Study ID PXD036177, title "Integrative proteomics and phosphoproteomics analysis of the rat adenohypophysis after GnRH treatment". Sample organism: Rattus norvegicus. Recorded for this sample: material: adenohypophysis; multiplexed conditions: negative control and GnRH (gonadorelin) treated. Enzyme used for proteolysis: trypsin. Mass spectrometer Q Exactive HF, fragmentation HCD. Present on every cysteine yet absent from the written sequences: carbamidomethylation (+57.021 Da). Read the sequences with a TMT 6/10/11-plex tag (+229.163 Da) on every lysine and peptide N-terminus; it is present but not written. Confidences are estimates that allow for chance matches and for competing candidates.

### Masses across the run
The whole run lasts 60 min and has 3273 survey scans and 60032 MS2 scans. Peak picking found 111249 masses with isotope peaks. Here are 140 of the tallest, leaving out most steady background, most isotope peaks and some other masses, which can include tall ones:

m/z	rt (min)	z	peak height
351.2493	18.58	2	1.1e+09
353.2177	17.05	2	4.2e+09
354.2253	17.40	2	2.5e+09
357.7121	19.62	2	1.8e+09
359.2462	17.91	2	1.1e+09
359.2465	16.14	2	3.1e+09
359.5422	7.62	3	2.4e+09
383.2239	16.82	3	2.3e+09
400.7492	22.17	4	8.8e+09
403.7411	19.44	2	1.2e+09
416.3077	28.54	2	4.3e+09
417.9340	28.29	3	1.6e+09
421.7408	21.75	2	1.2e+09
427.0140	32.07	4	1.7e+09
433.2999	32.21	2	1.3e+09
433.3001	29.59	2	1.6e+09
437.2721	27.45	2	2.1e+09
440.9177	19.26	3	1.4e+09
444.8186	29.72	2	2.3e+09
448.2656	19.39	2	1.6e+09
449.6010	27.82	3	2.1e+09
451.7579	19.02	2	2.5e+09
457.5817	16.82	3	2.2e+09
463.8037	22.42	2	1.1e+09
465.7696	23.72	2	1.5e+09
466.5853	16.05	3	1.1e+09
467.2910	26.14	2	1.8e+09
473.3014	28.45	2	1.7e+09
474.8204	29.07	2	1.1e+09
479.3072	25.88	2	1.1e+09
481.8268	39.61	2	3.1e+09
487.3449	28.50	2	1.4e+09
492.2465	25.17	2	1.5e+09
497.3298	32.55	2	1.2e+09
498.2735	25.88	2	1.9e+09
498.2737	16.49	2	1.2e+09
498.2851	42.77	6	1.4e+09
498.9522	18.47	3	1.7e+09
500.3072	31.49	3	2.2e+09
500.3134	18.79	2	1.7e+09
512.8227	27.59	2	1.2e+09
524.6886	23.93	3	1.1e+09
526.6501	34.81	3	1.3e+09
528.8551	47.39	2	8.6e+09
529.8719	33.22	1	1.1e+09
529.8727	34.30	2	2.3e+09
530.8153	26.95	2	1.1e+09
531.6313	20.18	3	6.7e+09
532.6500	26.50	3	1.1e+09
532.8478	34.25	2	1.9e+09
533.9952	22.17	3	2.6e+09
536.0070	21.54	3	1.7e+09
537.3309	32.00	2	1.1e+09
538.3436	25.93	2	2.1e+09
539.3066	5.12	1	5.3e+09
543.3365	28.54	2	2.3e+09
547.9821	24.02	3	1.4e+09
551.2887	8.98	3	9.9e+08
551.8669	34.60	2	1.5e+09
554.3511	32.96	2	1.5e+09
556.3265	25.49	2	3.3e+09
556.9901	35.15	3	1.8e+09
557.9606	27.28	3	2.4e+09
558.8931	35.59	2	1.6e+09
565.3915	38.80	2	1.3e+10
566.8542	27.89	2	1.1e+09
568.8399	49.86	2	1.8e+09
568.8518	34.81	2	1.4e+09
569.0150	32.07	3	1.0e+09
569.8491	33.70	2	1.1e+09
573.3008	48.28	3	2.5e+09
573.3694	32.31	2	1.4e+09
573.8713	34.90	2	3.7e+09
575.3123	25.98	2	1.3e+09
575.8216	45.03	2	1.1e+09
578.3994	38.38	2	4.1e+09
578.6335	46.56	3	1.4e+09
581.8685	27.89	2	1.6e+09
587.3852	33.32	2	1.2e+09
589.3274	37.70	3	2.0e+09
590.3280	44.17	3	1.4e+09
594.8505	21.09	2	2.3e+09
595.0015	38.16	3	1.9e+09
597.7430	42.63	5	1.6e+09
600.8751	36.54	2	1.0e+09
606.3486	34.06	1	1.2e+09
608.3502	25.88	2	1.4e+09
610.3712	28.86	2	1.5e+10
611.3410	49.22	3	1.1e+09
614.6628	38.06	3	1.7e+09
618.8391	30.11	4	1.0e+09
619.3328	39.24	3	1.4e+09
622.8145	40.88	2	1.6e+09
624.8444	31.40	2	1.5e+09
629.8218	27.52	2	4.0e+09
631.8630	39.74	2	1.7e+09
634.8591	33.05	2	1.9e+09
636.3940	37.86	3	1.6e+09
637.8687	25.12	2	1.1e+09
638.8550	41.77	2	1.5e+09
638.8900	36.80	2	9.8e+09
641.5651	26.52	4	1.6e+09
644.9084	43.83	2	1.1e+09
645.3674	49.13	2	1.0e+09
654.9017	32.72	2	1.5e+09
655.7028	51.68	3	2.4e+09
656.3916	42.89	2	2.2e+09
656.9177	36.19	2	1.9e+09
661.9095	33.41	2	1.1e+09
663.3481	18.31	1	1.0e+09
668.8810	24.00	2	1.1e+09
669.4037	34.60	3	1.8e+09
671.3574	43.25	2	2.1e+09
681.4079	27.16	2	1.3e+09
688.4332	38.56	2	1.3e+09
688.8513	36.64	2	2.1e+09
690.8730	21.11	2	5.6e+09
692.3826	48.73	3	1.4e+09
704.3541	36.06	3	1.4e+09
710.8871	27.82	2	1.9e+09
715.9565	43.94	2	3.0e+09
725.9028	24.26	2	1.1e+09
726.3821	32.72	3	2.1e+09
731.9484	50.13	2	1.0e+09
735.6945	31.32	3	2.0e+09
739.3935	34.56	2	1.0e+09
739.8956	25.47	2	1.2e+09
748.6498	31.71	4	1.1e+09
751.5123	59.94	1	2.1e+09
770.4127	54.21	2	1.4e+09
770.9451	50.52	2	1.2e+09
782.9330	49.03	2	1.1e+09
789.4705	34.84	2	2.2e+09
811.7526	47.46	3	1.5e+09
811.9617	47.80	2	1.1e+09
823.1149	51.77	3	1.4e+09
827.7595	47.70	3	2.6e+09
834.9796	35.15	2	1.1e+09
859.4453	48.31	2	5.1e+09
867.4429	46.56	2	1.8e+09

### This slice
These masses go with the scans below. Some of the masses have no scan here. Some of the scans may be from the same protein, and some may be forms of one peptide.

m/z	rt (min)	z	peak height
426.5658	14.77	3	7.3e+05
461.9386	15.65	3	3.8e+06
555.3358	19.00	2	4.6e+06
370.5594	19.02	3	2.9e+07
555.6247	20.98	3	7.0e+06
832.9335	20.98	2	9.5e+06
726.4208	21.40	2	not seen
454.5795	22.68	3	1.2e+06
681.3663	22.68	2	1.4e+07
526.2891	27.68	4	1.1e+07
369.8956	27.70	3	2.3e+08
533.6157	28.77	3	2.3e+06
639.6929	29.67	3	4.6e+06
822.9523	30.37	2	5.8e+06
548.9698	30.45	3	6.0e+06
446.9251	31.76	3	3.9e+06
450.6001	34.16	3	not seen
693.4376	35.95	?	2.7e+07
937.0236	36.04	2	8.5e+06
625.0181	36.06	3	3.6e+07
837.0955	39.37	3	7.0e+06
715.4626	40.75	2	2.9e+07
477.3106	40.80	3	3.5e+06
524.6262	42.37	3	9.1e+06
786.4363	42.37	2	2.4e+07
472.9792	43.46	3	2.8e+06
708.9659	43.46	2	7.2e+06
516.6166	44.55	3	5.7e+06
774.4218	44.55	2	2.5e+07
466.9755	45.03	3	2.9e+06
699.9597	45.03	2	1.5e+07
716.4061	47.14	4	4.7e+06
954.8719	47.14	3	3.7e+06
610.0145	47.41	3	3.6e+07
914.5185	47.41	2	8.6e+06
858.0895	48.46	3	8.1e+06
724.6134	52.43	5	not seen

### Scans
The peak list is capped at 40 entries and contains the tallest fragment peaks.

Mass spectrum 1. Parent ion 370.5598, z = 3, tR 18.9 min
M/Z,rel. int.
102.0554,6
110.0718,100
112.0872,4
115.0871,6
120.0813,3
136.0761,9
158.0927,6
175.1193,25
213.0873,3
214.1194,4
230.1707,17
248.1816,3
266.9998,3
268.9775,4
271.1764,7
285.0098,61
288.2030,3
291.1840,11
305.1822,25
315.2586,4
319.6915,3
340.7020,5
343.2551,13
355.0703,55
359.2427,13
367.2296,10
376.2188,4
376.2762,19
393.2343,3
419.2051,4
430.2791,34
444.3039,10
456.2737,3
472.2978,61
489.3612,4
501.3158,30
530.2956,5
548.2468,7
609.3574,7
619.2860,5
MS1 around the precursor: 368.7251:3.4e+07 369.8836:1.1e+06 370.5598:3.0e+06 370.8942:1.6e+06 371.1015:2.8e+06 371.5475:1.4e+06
Annotated peaks: 175.12 y1 | 288.20 y2 | 359.24 y3 | 430.28 y4 | 501.32 y5 | 319.69 y6++ | 343.26 b1 | 472.30 b2 | 609.36 b3 | 305.18 b3++ | 340.70 b4++ | 376.22 b5++ | 158.09 y1-NH3 | 271.18 y2-NH3 | 315.26 a1 | 444.30 a2 | 214.12 internal AAA | 102.06 imm(E) | 110.07 imm(H) | 112.09 imm(R-NH3) | 230.17 whole tag
Leading candidate: LEHAAALR
Confidence: very strong
From: GRIP1-associated protein 1 (Gripap1, Q9JHZ4)

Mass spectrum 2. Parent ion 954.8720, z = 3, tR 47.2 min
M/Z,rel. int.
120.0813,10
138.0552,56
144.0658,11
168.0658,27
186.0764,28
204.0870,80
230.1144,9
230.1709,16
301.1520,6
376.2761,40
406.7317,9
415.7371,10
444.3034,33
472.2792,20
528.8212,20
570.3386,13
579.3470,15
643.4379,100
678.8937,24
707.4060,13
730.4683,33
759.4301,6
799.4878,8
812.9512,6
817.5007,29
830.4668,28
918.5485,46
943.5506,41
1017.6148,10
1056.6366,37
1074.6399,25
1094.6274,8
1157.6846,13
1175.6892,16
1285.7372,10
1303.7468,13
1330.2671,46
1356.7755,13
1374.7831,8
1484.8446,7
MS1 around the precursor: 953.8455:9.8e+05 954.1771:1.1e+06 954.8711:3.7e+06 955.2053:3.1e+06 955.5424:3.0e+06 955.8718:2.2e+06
Annotated peaks: 376.28 y1 | 643.44 y4 | 730.47 y5 | 817.50 y6 | 918.55 y7 | 1017.61 y8 | 1074.64 y9 | 1175.69 y10 | 1303.75 y12 | 1374.78 y13 | 444.30 b2 | 759.43 b5 | 830.47 b6 | 943.55 b7 | 1056.64 b8 | 1157.68 b9 | 1285.74 b10 | 1356.78 b11 | 1484.84 b13 | 799.49 y6-H2O | 528.82 y9-H2O++ | 579.35 y10-H2O++ | 678.89 y13-H2O++ | 138.06 HexNAc fragment oxonium | 144.07 HexNAc fragment oxonium | 168.07 HexNAc-2H2O oxonium | 186.08 HexNAc-H2O oxonium | 204.09 HexNAc oxonium | 1330.27 Y0++ | 230.11 internal TQ | 301.15 internal TQA | 230.17 whole tag
Leading candidate: TIPMSAIITQAGATGVTSSPGIK, carrying O-linked sugar of composition HexNAc1 (+203.079 Da) at an undetermined site
Confidence: strong
From: Host cell factor 1 (Hcfc1, D3ZN95)

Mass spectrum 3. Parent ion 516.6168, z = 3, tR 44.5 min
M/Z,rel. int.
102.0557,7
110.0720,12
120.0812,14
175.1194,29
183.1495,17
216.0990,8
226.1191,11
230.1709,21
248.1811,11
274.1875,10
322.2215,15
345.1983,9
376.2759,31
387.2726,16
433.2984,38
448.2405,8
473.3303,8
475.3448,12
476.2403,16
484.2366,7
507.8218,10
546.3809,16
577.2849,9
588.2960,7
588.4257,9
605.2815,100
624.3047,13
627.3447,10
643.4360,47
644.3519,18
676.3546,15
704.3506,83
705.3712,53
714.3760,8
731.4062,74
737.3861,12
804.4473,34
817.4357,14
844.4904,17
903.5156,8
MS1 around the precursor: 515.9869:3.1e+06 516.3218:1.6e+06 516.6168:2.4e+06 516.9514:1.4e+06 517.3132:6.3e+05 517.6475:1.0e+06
Annotated peaks: 175.12 y1 | 274.19 y2 | 387.27 y3 | 731.41 y6 | 844.49 y7 | 345.20 b1 | 476.24 b2 | 605.28 b3 | 704.35 b4 | 817.44 b5 | 627.34 y5-NH3 | 714.38 y6-NH3 | 448.24 a2 | 577.28 a3 | 676.35 a4 | 216.10 internal SQ | 102.06 imm(E) | 230.17 whole tag
Leading candidate: DMEVLSQEIVR
Confidence: very strong
From: GRIP1-associated protein 1 (Gripap1, Q9JHZ4)

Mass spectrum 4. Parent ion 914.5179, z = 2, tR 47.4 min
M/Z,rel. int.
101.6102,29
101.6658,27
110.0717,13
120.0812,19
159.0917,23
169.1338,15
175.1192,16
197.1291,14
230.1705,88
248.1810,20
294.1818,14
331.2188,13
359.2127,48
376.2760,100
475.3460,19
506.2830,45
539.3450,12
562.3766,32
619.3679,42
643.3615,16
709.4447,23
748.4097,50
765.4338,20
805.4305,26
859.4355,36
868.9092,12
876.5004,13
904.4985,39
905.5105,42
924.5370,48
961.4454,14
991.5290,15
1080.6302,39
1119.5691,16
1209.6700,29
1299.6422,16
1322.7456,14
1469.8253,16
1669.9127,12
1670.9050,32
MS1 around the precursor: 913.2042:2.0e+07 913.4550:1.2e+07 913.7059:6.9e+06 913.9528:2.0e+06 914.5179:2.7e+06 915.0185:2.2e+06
Annotated peaks: 376.28 y1 | 475.35 y2 | 562.38 y3 | 709.44 y4 | 924.54 y6 | 1080.63 y8 | 1209.67 y9 | 1322.75 y10 | 1469.83 y11 | 359.21 b1 | 506.28 b2 | 619.37 b3 | 748.41 b4 | 805.43 b5 | 904.50 b6 | 991.53 b7 | 331.22 a1 | 876.50 a6 | 905.51 prec-H2O++ | 120.08 imm(F) | 230.17 whole tag
Leading candidate: EFIEGVSQFSVK
Confidence: very strong
From: Calcineurin subunit B type 1 (Ppp3r1, P63100)

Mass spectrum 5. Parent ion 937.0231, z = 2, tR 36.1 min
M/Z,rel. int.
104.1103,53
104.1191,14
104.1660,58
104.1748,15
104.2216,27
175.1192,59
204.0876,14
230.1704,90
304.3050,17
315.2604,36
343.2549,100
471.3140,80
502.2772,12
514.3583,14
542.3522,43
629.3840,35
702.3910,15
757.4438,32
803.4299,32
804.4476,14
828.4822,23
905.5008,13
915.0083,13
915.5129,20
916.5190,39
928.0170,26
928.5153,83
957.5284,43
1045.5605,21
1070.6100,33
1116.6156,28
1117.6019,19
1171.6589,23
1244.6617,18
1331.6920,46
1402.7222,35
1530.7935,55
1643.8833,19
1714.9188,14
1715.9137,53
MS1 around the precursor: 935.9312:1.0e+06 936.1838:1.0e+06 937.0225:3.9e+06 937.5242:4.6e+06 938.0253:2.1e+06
Annotated peaks: 175.12 y1 | 502.28 y4 | 702.39 y6 | 803.43 y7 | 916.52 y8 | 1045.56 y9 | 1116.62 y10 | 1244.66 y11 | 1331.69 y12 | 1402.72 y13 | 1530.79 y14 | 343.25 b1 | 471.31 b2 | 542.35 b3 | 629.38 b4 | 757.44 b5 | 828.48 b6 | 957.53 b7 | 1070.61 b8 | 1171.66 b9 | 315.26 a1 | 514.36 a3 | 928.02 prec-H2O++ | 928.52 prec-NH3++ | 230.17 whole tag
Leading candidate: LQASQAEITSLQQAR
Confidence: very strong
From: Golgin A3 (Golga3, D3ZLD5)

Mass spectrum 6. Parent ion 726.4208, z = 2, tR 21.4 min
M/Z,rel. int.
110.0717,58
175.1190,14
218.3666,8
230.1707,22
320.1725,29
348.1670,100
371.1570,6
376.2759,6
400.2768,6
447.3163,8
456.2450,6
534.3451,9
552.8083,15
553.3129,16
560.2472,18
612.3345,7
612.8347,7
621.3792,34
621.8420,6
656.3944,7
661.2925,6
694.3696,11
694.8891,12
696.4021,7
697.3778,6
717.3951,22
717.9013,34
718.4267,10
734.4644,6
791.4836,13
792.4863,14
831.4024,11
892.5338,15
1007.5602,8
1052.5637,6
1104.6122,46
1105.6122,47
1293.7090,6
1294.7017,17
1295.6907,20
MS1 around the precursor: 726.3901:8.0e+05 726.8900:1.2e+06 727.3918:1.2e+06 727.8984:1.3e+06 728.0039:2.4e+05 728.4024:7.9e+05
Annotated peaks: 175.12 y1 | 697.38 y7 | 1052.56 y10 | 400.28 b2 | 656.39 b4 | 717.90 prec-NH3++ | 110.07 imm(H) | 230.17 whole tag
Leading candidate: GLQQVTGHGGLR
Confidence: strong
From: NADH dehydrogenase [ubiquinone] 1 alpha subcomplex subunit 12 (Ndufa12, F1LXA0)

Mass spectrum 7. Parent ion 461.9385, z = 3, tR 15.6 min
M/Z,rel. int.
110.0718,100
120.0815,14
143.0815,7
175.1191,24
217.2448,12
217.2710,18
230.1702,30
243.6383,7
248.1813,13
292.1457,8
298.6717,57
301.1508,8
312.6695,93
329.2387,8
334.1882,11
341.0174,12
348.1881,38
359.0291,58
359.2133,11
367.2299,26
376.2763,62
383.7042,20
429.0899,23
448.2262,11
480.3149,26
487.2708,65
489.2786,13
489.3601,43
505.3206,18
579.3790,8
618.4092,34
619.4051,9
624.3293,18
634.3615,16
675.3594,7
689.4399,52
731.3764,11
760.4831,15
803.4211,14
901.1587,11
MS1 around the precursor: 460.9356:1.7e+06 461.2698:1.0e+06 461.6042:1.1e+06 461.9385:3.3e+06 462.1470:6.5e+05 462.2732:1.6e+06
Annotated peaks: 376.28 y1 | 489.36 y2 | 618.41 y3 | 689.44 y4 | 760.48 y5 | 359.21 b1 | 487.27 b2 | 624.33 b3 | 312.67 b3++ | 348.19 b4++ | 383.70 b5++ | 448.23 b6++ | 143.08 internal AA | 110.07 imm(H) | 230.17 whole tag
Leading candidate: EQHAAELK
Confidence: very strong
From: GRIP1-associated protein 1 (Gripap1, Q9JHZ4)

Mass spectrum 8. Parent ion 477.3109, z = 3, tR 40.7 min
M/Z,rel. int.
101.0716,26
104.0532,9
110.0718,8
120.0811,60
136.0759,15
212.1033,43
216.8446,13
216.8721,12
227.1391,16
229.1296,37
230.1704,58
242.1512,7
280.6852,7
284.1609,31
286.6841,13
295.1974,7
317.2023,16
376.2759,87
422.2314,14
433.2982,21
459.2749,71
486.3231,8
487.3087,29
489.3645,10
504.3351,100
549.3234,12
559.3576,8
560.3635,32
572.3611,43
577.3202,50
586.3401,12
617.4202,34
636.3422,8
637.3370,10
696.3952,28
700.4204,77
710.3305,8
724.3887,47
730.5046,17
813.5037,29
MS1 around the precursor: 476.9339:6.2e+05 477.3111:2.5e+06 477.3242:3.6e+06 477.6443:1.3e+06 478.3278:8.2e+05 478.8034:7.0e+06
Annotated peaks: 376.28 y1 | 504.34 y2 | 617.42 y3 | 730.50 y4 | 486.32 y6++ | 459.27 b2 | 572.36 b3 | 700.42 b4 | 813.50 b5 | 487.31 y2-NH3 | 242.15 internal QL | 101.07 imm(Q) | 230.17 whole tag
Leading candidate: TQLQLLQK
Confidence: very strong
From: Golgin A3 (Golga3, D3ZLD5)

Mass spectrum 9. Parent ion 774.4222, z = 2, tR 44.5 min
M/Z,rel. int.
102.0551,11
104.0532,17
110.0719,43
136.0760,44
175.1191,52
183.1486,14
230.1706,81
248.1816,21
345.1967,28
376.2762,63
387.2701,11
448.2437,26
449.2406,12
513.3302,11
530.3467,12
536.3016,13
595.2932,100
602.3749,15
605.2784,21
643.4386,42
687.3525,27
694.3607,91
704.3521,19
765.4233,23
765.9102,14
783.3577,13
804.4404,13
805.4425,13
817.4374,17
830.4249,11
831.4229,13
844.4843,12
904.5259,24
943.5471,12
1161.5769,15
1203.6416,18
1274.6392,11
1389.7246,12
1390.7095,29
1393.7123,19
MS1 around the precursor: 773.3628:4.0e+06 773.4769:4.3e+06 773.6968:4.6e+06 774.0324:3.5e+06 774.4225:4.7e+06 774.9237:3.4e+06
Same neutral mass as scan 3, at another charge and at about the same time. The peaks in common include that scan's b1, b3, b4, b5, y1, y3 and y7.
Annotated peaks: 175.12 y1 | 387.27 y3 | 844.48 y7 | 943.55 y8 | 1203.64 y10 | 345.20 b1 | 605.28 b3 | 704.35 b4 | 817.44 b5 | 1161.58 b8 | 1274.64 b9 | 448.24 a2 | 765.42 prec-H2O++ | 765.91 prec-NH3++ | 102.06 imm(E) | 104.05 imm(M) | 230.17 whole tag
Leading candidate: DMEVLSQEIVR
Confidence: very strong
From: GRIP1-associated protein 1 (Gripap1, Q9JHZ4)

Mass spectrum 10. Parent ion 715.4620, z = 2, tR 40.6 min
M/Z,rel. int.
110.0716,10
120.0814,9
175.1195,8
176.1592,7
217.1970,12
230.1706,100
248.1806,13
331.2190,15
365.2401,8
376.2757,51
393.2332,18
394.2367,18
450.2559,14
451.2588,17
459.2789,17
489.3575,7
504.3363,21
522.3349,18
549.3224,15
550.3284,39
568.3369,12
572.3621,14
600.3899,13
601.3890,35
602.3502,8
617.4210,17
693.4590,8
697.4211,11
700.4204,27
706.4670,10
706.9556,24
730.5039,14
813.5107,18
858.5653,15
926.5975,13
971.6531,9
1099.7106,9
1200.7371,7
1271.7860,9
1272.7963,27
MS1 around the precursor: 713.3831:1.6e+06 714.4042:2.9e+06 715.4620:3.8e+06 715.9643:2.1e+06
Same neutral mass as scan 8, in a different charge state and at about the same time. Shared peaks include scan 8's b2, b3, b4, b5, y1, y2, y3 and y4.
Annotated peaks: 376.28 y1 | 504.34 y2 | 617.42 y3 | 730.50 y4 | 858.57 y5 | 971.65 y6 | 1099.71 y7 | 331.22 b1 | 459.28 b2 | 572.36 b3 | 700.42 b4 | 813.51 b5 | 926.60 b6 | 600.39 y3-NH3 | 706.47 prec-H2O++ | 706.96 prec-NH3++ | 230.17 whole tag
Leading candidate: TQLQLLQK
Confidence: very strong
From: Golgin A3 (Golga3, D3ZLD5)

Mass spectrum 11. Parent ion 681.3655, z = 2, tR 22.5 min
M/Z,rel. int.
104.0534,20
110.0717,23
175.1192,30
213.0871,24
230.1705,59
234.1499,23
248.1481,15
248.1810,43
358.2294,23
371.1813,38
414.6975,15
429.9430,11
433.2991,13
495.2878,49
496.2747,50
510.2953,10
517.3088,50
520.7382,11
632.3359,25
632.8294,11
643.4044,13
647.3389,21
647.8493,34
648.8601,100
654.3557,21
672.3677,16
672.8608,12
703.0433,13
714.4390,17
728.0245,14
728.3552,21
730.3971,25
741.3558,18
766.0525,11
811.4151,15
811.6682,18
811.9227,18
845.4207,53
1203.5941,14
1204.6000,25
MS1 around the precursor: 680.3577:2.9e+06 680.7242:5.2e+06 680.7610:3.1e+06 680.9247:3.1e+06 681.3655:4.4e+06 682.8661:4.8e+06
Annotated peaks: 175.12 y1 | 517.31 y4 | 632.34 y5 | 730.40 b5 | 845.42 b6 | 230.17 whole tag
Leading candidate: GQSLDDLQTR
Confidence: strong
From: Golgin A3 (Golga3, D3ZLD5)

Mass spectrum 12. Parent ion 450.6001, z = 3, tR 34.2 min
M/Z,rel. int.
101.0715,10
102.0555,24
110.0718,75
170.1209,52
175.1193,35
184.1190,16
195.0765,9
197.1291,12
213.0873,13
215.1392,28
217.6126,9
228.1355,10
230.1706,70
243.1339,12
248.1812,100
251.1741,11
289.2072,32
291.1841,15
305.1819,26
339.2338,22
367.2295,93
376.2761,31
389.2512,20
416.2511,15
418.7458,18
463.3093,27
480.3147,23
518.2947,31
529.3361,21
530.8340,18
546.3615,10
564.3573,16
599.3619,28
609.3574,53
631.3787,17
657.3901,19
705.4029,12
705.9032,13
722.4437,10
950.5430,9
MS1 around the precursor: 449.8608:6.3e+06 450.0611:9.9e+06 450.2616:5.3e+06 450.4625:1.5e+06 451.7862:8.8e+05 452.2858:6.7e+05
Annotated peaks: 376.28 y1 | 463.31 y2 | 564.36 y3 | 416.25 b1 | 529.34 b2 | 657.39 b3 | 101.07 imm(Q) | 102.06 imm(E) | 230.17 whole tag
Leading candidate: WLQETSK
Confidence: strong
From: Host cell factor 1 (Hcfc1, D3ZN95)

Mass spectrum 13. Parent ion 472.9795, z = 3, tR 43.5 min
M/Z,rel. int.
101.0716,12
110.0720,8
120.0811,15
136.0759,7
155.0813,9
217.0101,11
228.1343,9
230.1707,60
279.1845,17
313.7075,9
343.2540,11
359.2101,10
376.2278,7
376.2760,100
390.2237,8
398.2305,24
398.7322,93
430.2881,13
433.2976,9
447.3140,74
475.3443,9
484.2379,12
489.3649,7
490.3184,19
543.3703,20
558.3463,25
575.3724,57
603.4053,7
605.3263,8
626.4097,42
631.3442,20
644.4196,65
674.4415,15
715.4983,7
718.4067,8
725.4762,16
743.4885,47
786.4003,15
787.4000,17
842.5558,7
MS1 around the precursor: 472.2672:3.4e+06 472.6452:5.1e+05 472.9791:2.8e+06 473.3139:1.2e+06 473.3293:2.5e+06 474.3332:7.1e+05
Annotated peaks: 376.28 y1 | 447.31 y2 | 575.37 y3 | 674.44 y4 | 343.25 b1 | 430.29 b2 | 543.37 b3 | 644.42 b4 | 743.49 b5 | 842.56 b6 | 558.35 y3-NH3 | 626.41 b4-H2O | 725.48 b5-H2O | 715.50 a5 | 228.13 internal VQ | 101.07 imm(Q) | 230.17 whole tag
Leading candidate: LSITVVQAK
Confidence: very strong
From: Toll-interacting protein (Tollip, A2RUW1)

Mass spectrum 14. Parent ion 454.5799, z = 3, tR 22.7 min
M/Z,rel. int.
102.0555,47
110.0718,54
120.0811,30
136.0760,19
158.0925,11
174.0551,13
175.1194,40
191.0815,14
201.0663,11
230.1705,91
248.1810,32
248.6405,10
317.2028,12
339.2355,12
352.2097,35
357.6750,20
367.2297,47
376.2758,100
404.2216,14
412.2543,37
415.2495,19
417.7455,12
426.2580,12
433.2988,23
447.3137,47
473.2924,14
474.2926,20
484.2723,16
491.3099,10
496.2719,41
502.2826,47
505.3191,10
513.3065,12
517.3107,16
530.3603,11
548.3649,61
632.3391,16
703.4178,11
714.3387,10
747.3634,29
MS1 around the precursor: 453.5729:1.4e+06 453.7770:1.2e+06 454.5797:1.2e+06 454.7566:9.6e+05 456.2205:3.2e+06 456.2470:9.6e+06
Same neutral mass as scan 11, at another charge and at about the same time. Recurring here: scan 11's y1, y4 and y5.
Annotated peaks: 175.12 y1 | 404.22 y3 | 517.31 y4 | 632.34 y5 | 747.36 y6 | 415.25 b2 | 502.28 b3 | 158.09 y1-NH3 | 484.27 b3-H2O | 474.29 a3 | 230.17 whole tag
Leading candidate: GQSLDDLQTR
Confidence: very strong
From: Golgin A3 (Golga3, D3ZLD5)

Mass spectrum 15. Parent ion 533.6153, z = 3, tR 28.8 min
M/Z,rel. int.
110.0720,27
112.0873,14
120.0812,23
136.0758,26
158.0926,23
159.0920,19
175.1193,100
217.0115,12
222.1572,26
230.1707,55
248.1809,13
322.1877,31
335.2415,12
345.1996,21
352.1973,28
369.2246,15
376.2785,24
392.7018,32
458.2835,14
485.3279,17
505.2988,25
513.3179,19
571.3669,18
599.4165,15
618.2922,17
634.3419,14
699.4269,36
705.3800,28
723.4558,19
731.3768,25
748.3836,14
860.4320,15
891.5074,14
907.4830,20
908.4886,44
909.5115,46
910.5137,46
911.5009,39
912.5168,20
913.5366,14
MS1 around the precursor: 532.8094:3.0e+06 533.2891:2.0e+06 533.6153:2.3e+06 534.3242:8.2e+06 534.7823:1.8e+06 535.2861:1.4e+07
Annotated peaks: 175.12 y1 | 513.32 y4 | 860.43 y7 | 505.30 b2 | 158.09 y1-NH3 | 110.07 imm(H) | 112.09 imm(R-NH3) | 120.08 imm(F) | 230.17 whole tag
Leading candidate: QFPHSMEPQLR
Confidence: strong
From: Ribosome assembly factor mrt4 (Mrto4, A6ITL7)

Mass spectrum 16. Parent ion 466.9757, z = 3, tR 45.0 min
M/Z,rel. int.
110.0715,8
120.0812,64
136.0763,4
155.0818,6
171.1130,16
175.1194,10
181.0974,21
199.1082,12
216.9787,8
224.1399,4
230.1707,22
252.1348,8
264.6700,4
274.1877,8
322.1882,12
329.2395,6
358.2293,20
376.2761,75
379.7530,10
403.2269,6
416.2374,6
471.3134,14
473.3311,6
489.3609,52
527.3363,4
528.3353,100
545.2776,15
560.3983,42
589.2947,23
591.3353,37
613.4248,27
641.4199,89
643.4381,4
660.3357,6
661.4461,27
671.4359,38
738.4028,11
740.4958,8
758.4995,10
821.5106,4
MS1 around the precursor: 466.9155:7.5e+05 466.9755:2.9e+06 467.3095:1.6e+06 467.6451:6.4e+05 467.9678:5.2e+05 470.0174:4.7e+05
Annotated peaks: 376.28 y1 | 489.36 y2 | 560.40 y3 | 661.45 y4 | 758.50 y5 | 379.75 y5++ | 358.23 b1 | 471.31 b2 | 528.34 b3 | 641.42 b4 | 643.44 y4-H2O | 821.51 b6-H2O | 613.42 a4 | 171.11 internal LG | 181.10 internal PT-H2O | 199.11 internal PT | 230.17 whole tag
Leading candidate: QLGLPTALK
Confidence: very strong
From: Ribosome assembly factor mrt4 (Mrto4, A6ITL7)

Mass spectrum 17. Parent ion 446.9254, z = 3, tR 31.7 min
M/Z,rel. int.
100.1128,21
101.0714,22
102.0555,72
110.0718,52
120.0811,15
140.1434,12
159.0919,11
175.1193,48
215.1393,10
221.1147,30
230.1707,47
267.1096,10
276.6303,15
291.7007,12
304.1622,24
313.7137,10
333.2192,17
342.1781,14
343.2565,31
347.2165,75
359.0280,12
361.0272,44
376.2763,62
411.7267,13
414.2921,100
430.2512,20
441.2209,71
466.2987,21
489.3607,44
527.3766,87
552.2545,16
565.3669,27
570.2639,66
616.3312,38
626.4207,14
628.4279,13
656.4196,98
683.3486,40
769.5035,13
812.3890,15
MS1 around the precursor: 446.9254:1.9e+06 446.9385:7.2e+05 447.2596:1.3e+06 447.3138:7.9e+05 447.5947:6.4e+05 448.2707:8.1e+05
Annotated peaks: 175.12 y1 | 304.16 y2 | 441.22 y3 | 221.11 y3++ | 570.26 y4 | 683.35 y5 | 342.18 y5++ | 812.39 y6 | 343.26 b1 | 414.29 b2 | 527.38 b3 | 656.42 b4 | 769.50 b5 | 552.25 y4-H2O | 276.63 y4-H2O++ | 628.43 a4 | 267.11 internal EH | 102.06 imm(E) | 110.07 imm(H) | 230.17 whole tag
Leading candidate: LALELEHER
Confidence: very strong
From: Golgin A3 (Golga3, D3ZLD5)

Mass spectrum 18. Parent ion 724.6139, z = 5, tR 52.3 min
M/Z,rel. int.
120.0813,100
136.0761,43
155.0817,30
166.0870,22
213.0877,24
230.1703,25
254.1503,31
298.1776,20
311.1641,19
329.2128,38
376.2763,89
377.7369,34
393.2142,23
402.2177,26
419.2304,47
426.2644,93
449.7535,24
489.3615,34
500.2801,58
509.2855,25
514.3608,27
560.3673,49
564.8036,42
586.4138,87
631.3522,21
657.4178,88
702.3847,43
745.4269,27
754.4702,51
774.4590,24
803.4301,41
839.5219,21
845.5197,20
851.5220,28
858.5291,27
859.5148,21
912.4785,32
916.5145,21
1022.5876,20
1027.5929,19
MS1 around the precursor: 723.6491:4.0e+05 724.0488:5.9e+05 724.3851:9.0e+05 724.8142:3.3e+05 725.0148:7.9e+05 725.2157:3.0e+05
Annotated peaks: 376.28 y1 | 560.37 y3 | 657.42 y4 | 329.21 y4++ | 754.47 y5 | 377.74 y5++ | 851.52 y6 | 426.26 y6++ | 845.52 y12++ | 631.35 b4 | 702.38 b5 | 803.43 b6 | 916.51 b7 | 213.09 internal PD | 514.36 internal GVK | 230.17 whole tag
Leading candidate: MQAAATLTEVANGIESLGVKPDLPPPPSK
Confidence: strong
From: Host cell factor 1 (Hcfc1, D3ZN95)

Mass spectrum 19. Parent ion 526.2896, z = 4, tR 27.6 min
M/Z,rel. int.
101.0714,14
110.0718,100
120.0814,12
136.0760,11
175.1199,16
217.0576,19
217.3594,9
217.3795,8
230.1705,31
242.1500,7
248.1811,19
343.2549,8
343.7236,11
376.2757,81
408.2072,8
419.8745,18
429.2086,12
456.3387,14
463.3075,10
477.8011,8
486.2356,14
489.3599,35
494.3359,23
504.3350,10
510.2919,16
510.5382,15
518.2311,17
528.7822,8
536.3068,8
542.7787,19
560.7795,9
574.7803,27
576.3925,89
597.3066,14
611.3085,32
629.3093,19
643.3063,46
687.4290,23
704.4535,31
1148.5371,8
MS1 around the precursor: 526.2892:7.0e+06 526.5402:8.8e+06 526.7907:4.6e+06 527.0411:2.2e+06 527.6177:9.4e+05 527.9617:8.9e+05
Annotated peaks: 376.28 y1 | 489.36 y2 | 576.39 y3 | 704.45 y4 | 477.80 y6++ | 518.23 b6++ | 1148.54 b7 | 574.78 b7++ | 643.31 b8++ | 429.21 b8+++ | 687.43 y4-NH3 | 343.72 y4-H2O++ | 510.29 prec-CH4SO++++ | 242.15 internal LQ | 101.07 imm(Q) | 110.07 imm(H) | 230.17 whole tag | 510.54 prec-CH4SO++++ M+1
Leading candidate: ERDEM[+15.9949]EIHLQSLK
Confidence: very strong
From: Golgin A3 (Golga3, D3ZLD5)

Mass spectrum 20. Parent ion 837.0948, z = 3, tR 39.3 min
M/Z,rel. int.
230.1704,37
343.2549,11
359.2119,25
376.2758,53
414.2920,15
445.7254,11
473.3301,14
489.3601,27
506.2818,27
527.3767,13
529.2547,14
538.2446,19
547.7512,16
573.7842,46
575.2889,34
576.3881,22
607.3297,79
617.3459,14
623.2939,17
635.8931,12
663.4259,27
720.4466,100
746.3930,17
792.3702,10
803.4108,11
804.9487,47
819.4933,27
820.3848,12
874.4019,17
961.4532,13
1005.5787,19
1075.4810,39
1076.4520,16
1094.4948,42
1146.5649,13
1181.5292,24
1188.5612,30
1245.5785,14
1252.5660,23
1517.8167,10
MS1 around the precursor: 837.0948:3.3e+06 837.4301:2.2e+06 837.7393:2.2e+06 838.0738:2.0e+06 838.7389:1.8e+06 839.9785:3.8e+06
Annotated peaks: 376.28 y1 | 489.36 y2 | 576.39 y3 | 663.43 y4 | 720.45 y5 | 1005.58 y8 | 575.29 b3 | 874.40 b6 | 1075.48 b9 | 1188.56 b10 | 1245.58 b11 | 230.17 whole tag
Leading candidate: TEDPSDSGGLGSTADAVGSSLK
Confidence: very strong
From: Golgin A3 (Golga3, D3ZLD5)

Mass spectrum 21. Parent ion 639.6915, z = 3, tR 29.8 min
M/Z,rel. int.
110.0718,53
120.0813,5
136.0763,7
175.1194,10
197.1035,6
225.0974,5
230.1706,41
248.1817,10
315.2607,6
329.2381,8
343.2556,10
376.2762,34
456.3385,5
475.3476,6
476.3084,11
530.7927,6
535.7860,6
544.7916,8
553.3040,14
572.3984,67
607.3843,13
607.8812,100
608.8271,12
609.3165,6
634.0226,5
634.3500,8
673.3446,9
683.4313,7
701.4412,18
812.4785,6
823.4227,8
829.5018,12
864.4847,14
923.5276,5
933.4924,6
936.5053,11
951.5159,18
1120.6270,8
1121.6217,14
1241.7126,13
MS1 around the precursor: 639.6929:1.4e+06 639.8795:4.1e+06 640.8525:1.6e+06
Annotated peaks: 376.28 y1 | 475.35 y2 | 572.40 y3 | 701.44 y4 | 829.50 y5 | 329.24 b1 | 476.31 b2 | 864.48 b5 | 951.52 b6 | 544.79 b7++ | 608.83 b8++ | 673.34 b9++ | 683.43 y4-H2O | 812.48 y5-NH3 | 535.79 b7-H2O++ | 923.53 a6 | 634.02 prec-NH3+++ | 197.10 internal SH-CO | 225.10 internal SH | 110.07 imm(H) | 120.08 imm(F) | 136.08 imm(Y) | 230.17 whole tag
Leading candidate: VFYPQSHQEPVK
Confidence: very strong
From: Ataxin 1 like (Atxn1l, D3ZBC4)

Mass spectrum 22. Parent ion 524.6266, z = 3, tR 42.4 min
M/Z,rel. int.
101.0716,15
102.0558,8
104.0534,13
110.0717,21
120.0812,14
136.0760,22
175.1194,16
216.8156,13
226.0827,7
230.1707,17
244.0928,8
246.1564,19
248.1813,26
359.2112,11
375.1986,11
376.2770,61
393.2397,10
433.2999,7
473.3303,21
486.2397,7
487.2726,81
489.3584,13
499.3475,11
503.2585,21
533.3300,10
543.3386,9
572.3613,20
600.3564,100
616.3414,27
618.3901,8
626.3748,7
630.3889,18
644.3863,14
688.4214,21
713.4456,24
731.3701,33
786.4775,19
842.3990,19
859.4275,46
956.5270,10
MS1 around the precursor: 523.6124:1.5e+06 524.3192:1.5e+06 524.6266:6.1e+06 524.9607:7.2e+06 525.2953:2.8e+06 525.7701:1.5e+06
Annotated peaks: 175.12 y1 | 246.16 y2 | 375.20 y3 | 503.26 y4 | 616.34 y5 | 731.37 y6 | 859.43 y7 | 359.21 b1 | 487.27 b2 | 600.36 b3 | 713.45 b4 | 956.53 b6 | 842.40 y7-NH3 | 572.36 a3 | 244.09 internal QD | 101.07 imm(Q) | 102.06 imm(E) | 230.17 whole tag
Leading candidate: EQLIQDLQEAR
Confidence: very strong
From: GRIP1-associated protein 1 (Gripap1, Q9JHZ4)
Probably mixed in: GVLMVGPPGTGK, 3+, precursor 524.32. Ions: 376.28 y1 | 433.30 y2 | 499.35 b3 | 630.39 b4 | 688.42 y5 | 786.48 b6

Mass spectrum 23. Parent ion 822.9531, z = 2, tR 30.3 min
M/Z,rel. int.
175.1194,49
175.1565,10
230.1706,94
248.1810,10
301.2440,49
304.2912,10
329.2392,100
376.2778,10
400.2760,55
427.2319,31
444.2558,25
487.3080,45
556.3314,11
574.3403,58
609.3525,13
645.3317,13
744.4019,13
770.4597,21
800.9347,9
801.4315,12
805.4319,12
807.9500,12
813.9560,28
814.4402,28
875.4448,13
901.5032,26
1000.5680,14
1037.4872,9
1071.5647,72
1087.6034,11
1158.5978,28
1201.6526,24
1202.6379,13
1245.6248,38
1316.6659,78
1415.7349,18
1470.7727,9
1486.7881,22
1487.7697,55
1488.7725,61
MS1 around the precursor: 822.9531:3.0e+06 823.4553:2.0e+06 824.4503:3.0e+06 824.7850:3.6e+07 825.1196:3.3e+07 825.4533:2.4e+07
Annotated peaks: 175.12 y1 | 444.26 y4 | 645.33 y6 | 744.40 y7 | 875.44 y8 | 1071.56 y10 | 1158.60 y11 | 1245.62 y12 | 1316.67 y13 | 329.24 b1 | 400.28 b2 | 487.31 b3 | 574.34 b4 | 770.46 b6 | 901.50 b7 | 1000.57 b8 | 1087.60 b9 | 1201.65 b10 | 1470.77 b13 | 427.23 y4-NH3 | 556.33 b4-H2O | 301.24 a1 | 814.44 prec-NH3++ | 230.17 whole tag
Leading candidate: VASSPVMVSNPATR
Confidence: very strong
From: Host cell factor 1 (Hcfc1, D3ZN95)

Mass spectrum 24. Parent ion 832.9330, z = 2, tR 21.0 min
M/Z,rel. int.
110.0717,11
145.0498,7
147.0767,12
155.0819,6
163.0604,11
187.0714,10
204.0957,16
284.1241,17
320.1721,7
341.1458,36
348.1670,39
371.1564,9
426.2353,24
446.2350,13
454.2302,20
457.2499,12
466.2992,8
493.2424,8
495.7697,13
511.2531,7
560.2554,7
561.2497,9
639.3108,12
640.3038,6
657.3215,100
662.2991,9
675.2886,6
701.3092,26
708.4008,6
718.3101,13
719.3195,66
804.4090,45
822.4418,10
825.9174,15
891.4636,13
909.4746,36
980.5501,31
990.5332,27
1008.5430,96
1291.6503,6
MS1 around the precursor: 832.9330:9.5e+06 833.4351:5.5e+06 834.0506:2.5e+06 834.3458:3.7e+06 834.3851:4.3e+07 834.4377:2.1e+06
Annotated peaks: 147.08 y1 | 204.10 y2 | 657.32 y7 | 466.30 b2 | 708.40 b4 | 822.44 b5 | 909.47 b6 | 1008.54 b7 | 1291.65 b10 | 187.07 y2-NH3 | 639.31 y7-H2O | 891.46 b6-H2O | 990.53 b7-H2O | 495.77 b7-H2O++ | 980.55 a7 | 155.08 internal PG | 284.12 internal PGE | 341.15 internal PGEG | 454.23 internal PGEGL | 511.25 internal PGEGLG | 110.07 imm(H)
Leading candidate: VHNQNSVPGEGLGQ
Confidence: very strong
From: Golgin A3 (Golga3, D3ZLD5)

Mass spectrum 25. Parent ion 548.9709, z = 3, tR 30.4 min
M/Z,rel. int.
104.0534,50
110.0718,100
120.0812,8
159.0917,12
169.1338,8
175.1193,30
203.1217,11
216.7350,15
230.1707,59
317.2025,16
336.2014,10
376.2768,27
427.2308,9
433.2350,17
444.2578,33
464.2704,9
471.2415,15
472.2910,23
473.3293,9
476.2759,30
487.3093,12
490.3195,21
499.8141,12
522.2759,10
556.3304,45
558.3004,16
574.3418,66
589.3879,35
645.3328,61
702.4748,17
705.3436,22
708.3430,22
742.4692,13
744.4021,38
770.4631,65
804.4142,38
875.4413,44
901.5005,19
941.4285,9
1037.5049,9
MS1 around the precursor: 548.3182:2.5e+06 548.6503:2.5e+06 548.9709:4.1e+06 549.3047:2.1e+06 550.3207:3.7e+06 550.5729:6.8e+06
The same neutral mass as scan 23, in a different charge state and at about the same time. Shared peaks include scan 23's b4, b6, b7, y1, y4, y6, y7 and y8.
Annotated peaks: 175.12 y1 | 444.26 y4 | 558.30 y5 | 645.33 y6 | 744.40 y7 | 875.44 y8 | 487.31 b3 | 574.34 b4 | 770.46 b6 | 901.50 b7 | 427.23 y4-NH3 | 556.33 b4-H2O | 742.47 a6 | 104.05 imm(M) | 230.17 whole tag
Leading candidate: VASSPVMVSNPATR
Confidence: very strong
From: Host cell factor 1 (Hcfc1, D3ZN95)
Probably mixed in: SQEMVHLVNK, 3+, precursor 548.32. Ions: 376.28 y1 | 490.32 y2 | 589.39 y3 | 702.47 y4 | 705.34 b4 | 804.41 b5

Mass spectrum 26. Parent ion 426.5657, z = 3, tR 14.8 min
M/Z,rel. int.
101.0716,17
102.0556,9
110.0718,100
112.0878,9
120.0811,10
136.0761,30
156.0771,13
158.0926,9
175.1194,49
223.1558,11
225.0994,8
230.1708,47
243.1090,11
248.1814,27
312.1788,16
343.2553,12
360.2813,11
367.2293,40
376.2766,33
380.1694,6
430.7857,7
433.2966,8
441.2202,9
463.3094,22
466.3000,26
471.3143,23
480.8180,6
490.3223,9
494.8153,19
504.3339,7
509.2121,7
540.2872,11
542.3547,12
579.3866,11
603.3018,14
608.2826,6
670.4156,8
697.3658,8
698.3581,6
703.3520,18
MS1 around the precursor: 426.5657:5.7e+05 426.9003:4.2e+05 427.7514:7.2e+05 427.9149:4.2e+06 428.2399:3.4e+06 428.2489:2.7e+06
Annotated peaks: 156.08 y1 | 243.11 y2 | 380.17 y3 | 509.21 y4 | 608.28 y5 | 343.26 b1 | 471.31 b2 | 542.35 b3 | 670.42 b4 | 225.10 y2-H2O | 101.07 imm(Q) | 102.06 imm(E) | 110.07 imm(H) | 230.17 whole tag
Leading candidate: LQAQVEHSH
Confidence: very strong
From: Golgin A3 (Golga3, D3ZLD5)

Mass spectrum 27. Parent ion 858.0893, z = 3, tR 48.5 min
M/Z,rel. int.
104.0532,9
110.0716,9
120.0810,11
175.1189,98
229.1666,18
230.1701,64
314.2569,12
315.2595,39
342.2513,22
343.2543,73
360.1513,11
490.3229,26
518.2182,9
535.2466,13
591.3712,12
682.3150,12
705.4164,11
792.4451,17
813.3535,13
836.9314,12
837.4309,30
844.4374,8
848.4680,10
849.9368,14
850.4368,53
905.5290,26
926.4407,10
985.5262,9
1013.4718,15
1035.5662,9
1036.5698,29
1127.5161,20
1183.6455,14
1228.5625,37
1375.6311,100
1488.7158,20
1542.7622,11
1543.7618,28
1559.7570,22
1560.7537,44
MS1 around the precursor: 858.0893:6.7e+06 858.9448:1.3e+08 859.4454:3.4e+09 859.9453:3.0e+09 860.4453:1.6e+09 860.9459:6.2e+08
Annotated peaks: 175.12 y1 | 848.47 y8 | 985.53 y9 | 1560.75 y14 | 1542.76 y14-H2O | 1543.76 y14-NH3 | 104.05 imm(M) | 110.07 imm(H) | 230.17 whole tag
Leading candidate: TVYGGGCSEMLMAHAVTMLASR selected as M+1
Confidence: weak
From: T-complex protein 1 subunit beta (Cct2, Q5XIM9), if the peptide is right

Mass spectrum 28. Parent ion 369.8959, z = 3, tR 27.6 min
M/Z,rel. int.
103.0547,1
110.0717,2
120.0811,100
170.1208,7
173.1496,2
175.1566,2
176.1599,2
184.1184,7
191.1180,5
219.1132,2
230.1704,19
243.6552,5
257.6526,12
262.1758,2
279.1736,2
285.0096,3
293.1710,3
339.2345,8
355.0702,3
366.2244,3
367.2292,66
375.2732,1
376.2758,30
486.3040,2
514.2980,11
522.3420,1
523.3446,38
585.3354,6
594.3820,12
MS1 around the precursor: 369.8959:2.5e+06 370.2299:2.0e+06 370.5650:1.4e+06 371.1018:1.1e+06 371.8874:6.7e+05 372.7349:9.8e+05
Annotated peaks: none
Leading candidate: unassigned

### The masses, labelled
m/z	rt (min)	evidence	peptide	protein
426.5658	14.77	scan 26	LQAQVEHSH	Golga3
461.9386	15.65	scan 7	EQHAAELK	Gripap1
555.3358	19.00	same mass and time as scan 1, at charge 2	LEHAAALR	Gripap1
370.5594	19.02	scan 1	LEHAAALR	Gripap1
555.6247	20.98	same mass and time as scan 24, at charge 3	VHNQNSVPGEGLGQ	Golga3
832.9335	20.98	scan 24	VHNQNSVPGEGLGQ	Golga3
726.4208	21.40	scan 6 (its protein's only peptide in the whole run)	GLQQVTGHGGLR	Ndufa12 (rests on one peptide)
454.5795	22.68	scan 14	GQSLDDLQTR	Golga3
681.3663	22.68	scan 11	GQSLDDLQTR	Golga3
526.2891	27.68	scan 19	ERDEM[+15.9949]EIHLQSLK	Golga3
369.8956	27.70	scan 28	unknown	-
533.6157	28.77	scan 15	QFPHSMEPQLR	Mrto4
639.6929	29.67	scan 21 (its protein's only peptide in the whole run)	VFYPQSHQEPVK	Atxn1l (rests on one peptide)
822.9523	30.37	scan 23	VASSPVMVSNPATR	Hcfc1
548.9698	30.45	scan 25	VASSPVMVSNPATR	Hcfc1
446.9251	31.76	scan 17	LALELEHER	Golga3
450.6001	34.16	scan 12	WLQETSK	Hcfc1
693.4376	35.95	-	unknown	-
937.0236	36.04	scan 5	LQASQAEITSLQQAR	Golga3
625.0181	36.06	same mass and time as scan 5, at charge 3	LQASQAEITSLQQAR	Golga3
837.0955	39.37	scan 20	TEDPSDSGGLGSTADAVGSSLK	Golga3
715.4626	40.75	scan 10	TQLQLLQK	Golga3
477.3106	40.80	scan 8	TQLQLLQK	Golga3
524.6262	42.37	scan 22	EQLIQDLQEAR	Gripap1
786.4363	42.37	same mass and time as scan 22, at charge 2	EQLIQDLQEAR	Gripap1
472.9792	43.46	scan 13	LSITVVQAK	Tollip
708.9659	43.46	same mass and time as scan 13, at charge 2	LSITVVQAK	Tollip
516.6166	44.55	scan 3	DMEVLSQEIVR	Gripap1
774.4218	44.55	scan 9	DMEVLSQEIVR	Gripap1
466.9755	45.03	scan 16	QLGLPTALK	Mrto4
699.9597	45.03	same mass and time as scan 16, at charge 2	QLGLPTALK	Mrto4
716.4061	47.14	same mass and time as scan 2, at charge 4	TIPMSAIITQAGATGVTSSPGIK plus O-linked sugar of composition HexNAc1 (+203.079 Da), site not determined	Hcfc1
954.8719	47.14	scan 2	TIPMSAIITQAGATGVTSSPGIK with O-linked sugar of composition HexNAc1 (+203.079 Da); the site is not settled	Hcfc1
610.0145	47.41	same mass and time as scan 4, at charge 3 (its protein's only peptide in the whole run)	EFIEGVSQFSVK	Ppp3r1 (rests on one peptide)
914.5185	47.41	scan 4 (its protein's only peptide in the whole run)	EFIEGVSQFSVK	Ppp3r1 (rests on one peptide)
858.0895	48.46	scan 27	TVYGGGCSEMLMAHAVTMLASR selected as M+1 (uncertain)	Cct2, if the peptide is right
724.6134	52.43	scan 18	MQAAATLTEVANGIESLGVKPDLPPPPSK	Hcfc1

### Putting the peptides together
- Scans 1, 3, 7, 9 and 22: 4 peptides of GRIP1-associated protein 1 (Gripap1, Q9JHZ4). These scans cover residues 300-307, 409-419, 548-555 and 808-818 of its 837 residues.
- Scans 2, 12, 18, 23 and 25: 4 peptides of Host cell factor 1 (Hcfc1, D3ZN95). These scans cover residues 595-608, 771-793, 1786-1814 and 2010-2016 of its 2034 residues.
- Scans 5, 8, 10, 11, 14, 17, 19, 20, 24 and 26: 8 peptides of Golgin A3 (Golga3, D3ZLD5). These scans cover residues 251-272, 445-453, 557-571, 733-742, 924-936, 1106-1114, 1259-1266 and 1474-1487 of its 1487 residues.
- Scans 15 and 16: 2 peptides of Ribosome assembly factor mrt4 (Mrto4, A6ITL7). These scans cover residues 144-163 of its 240 residues.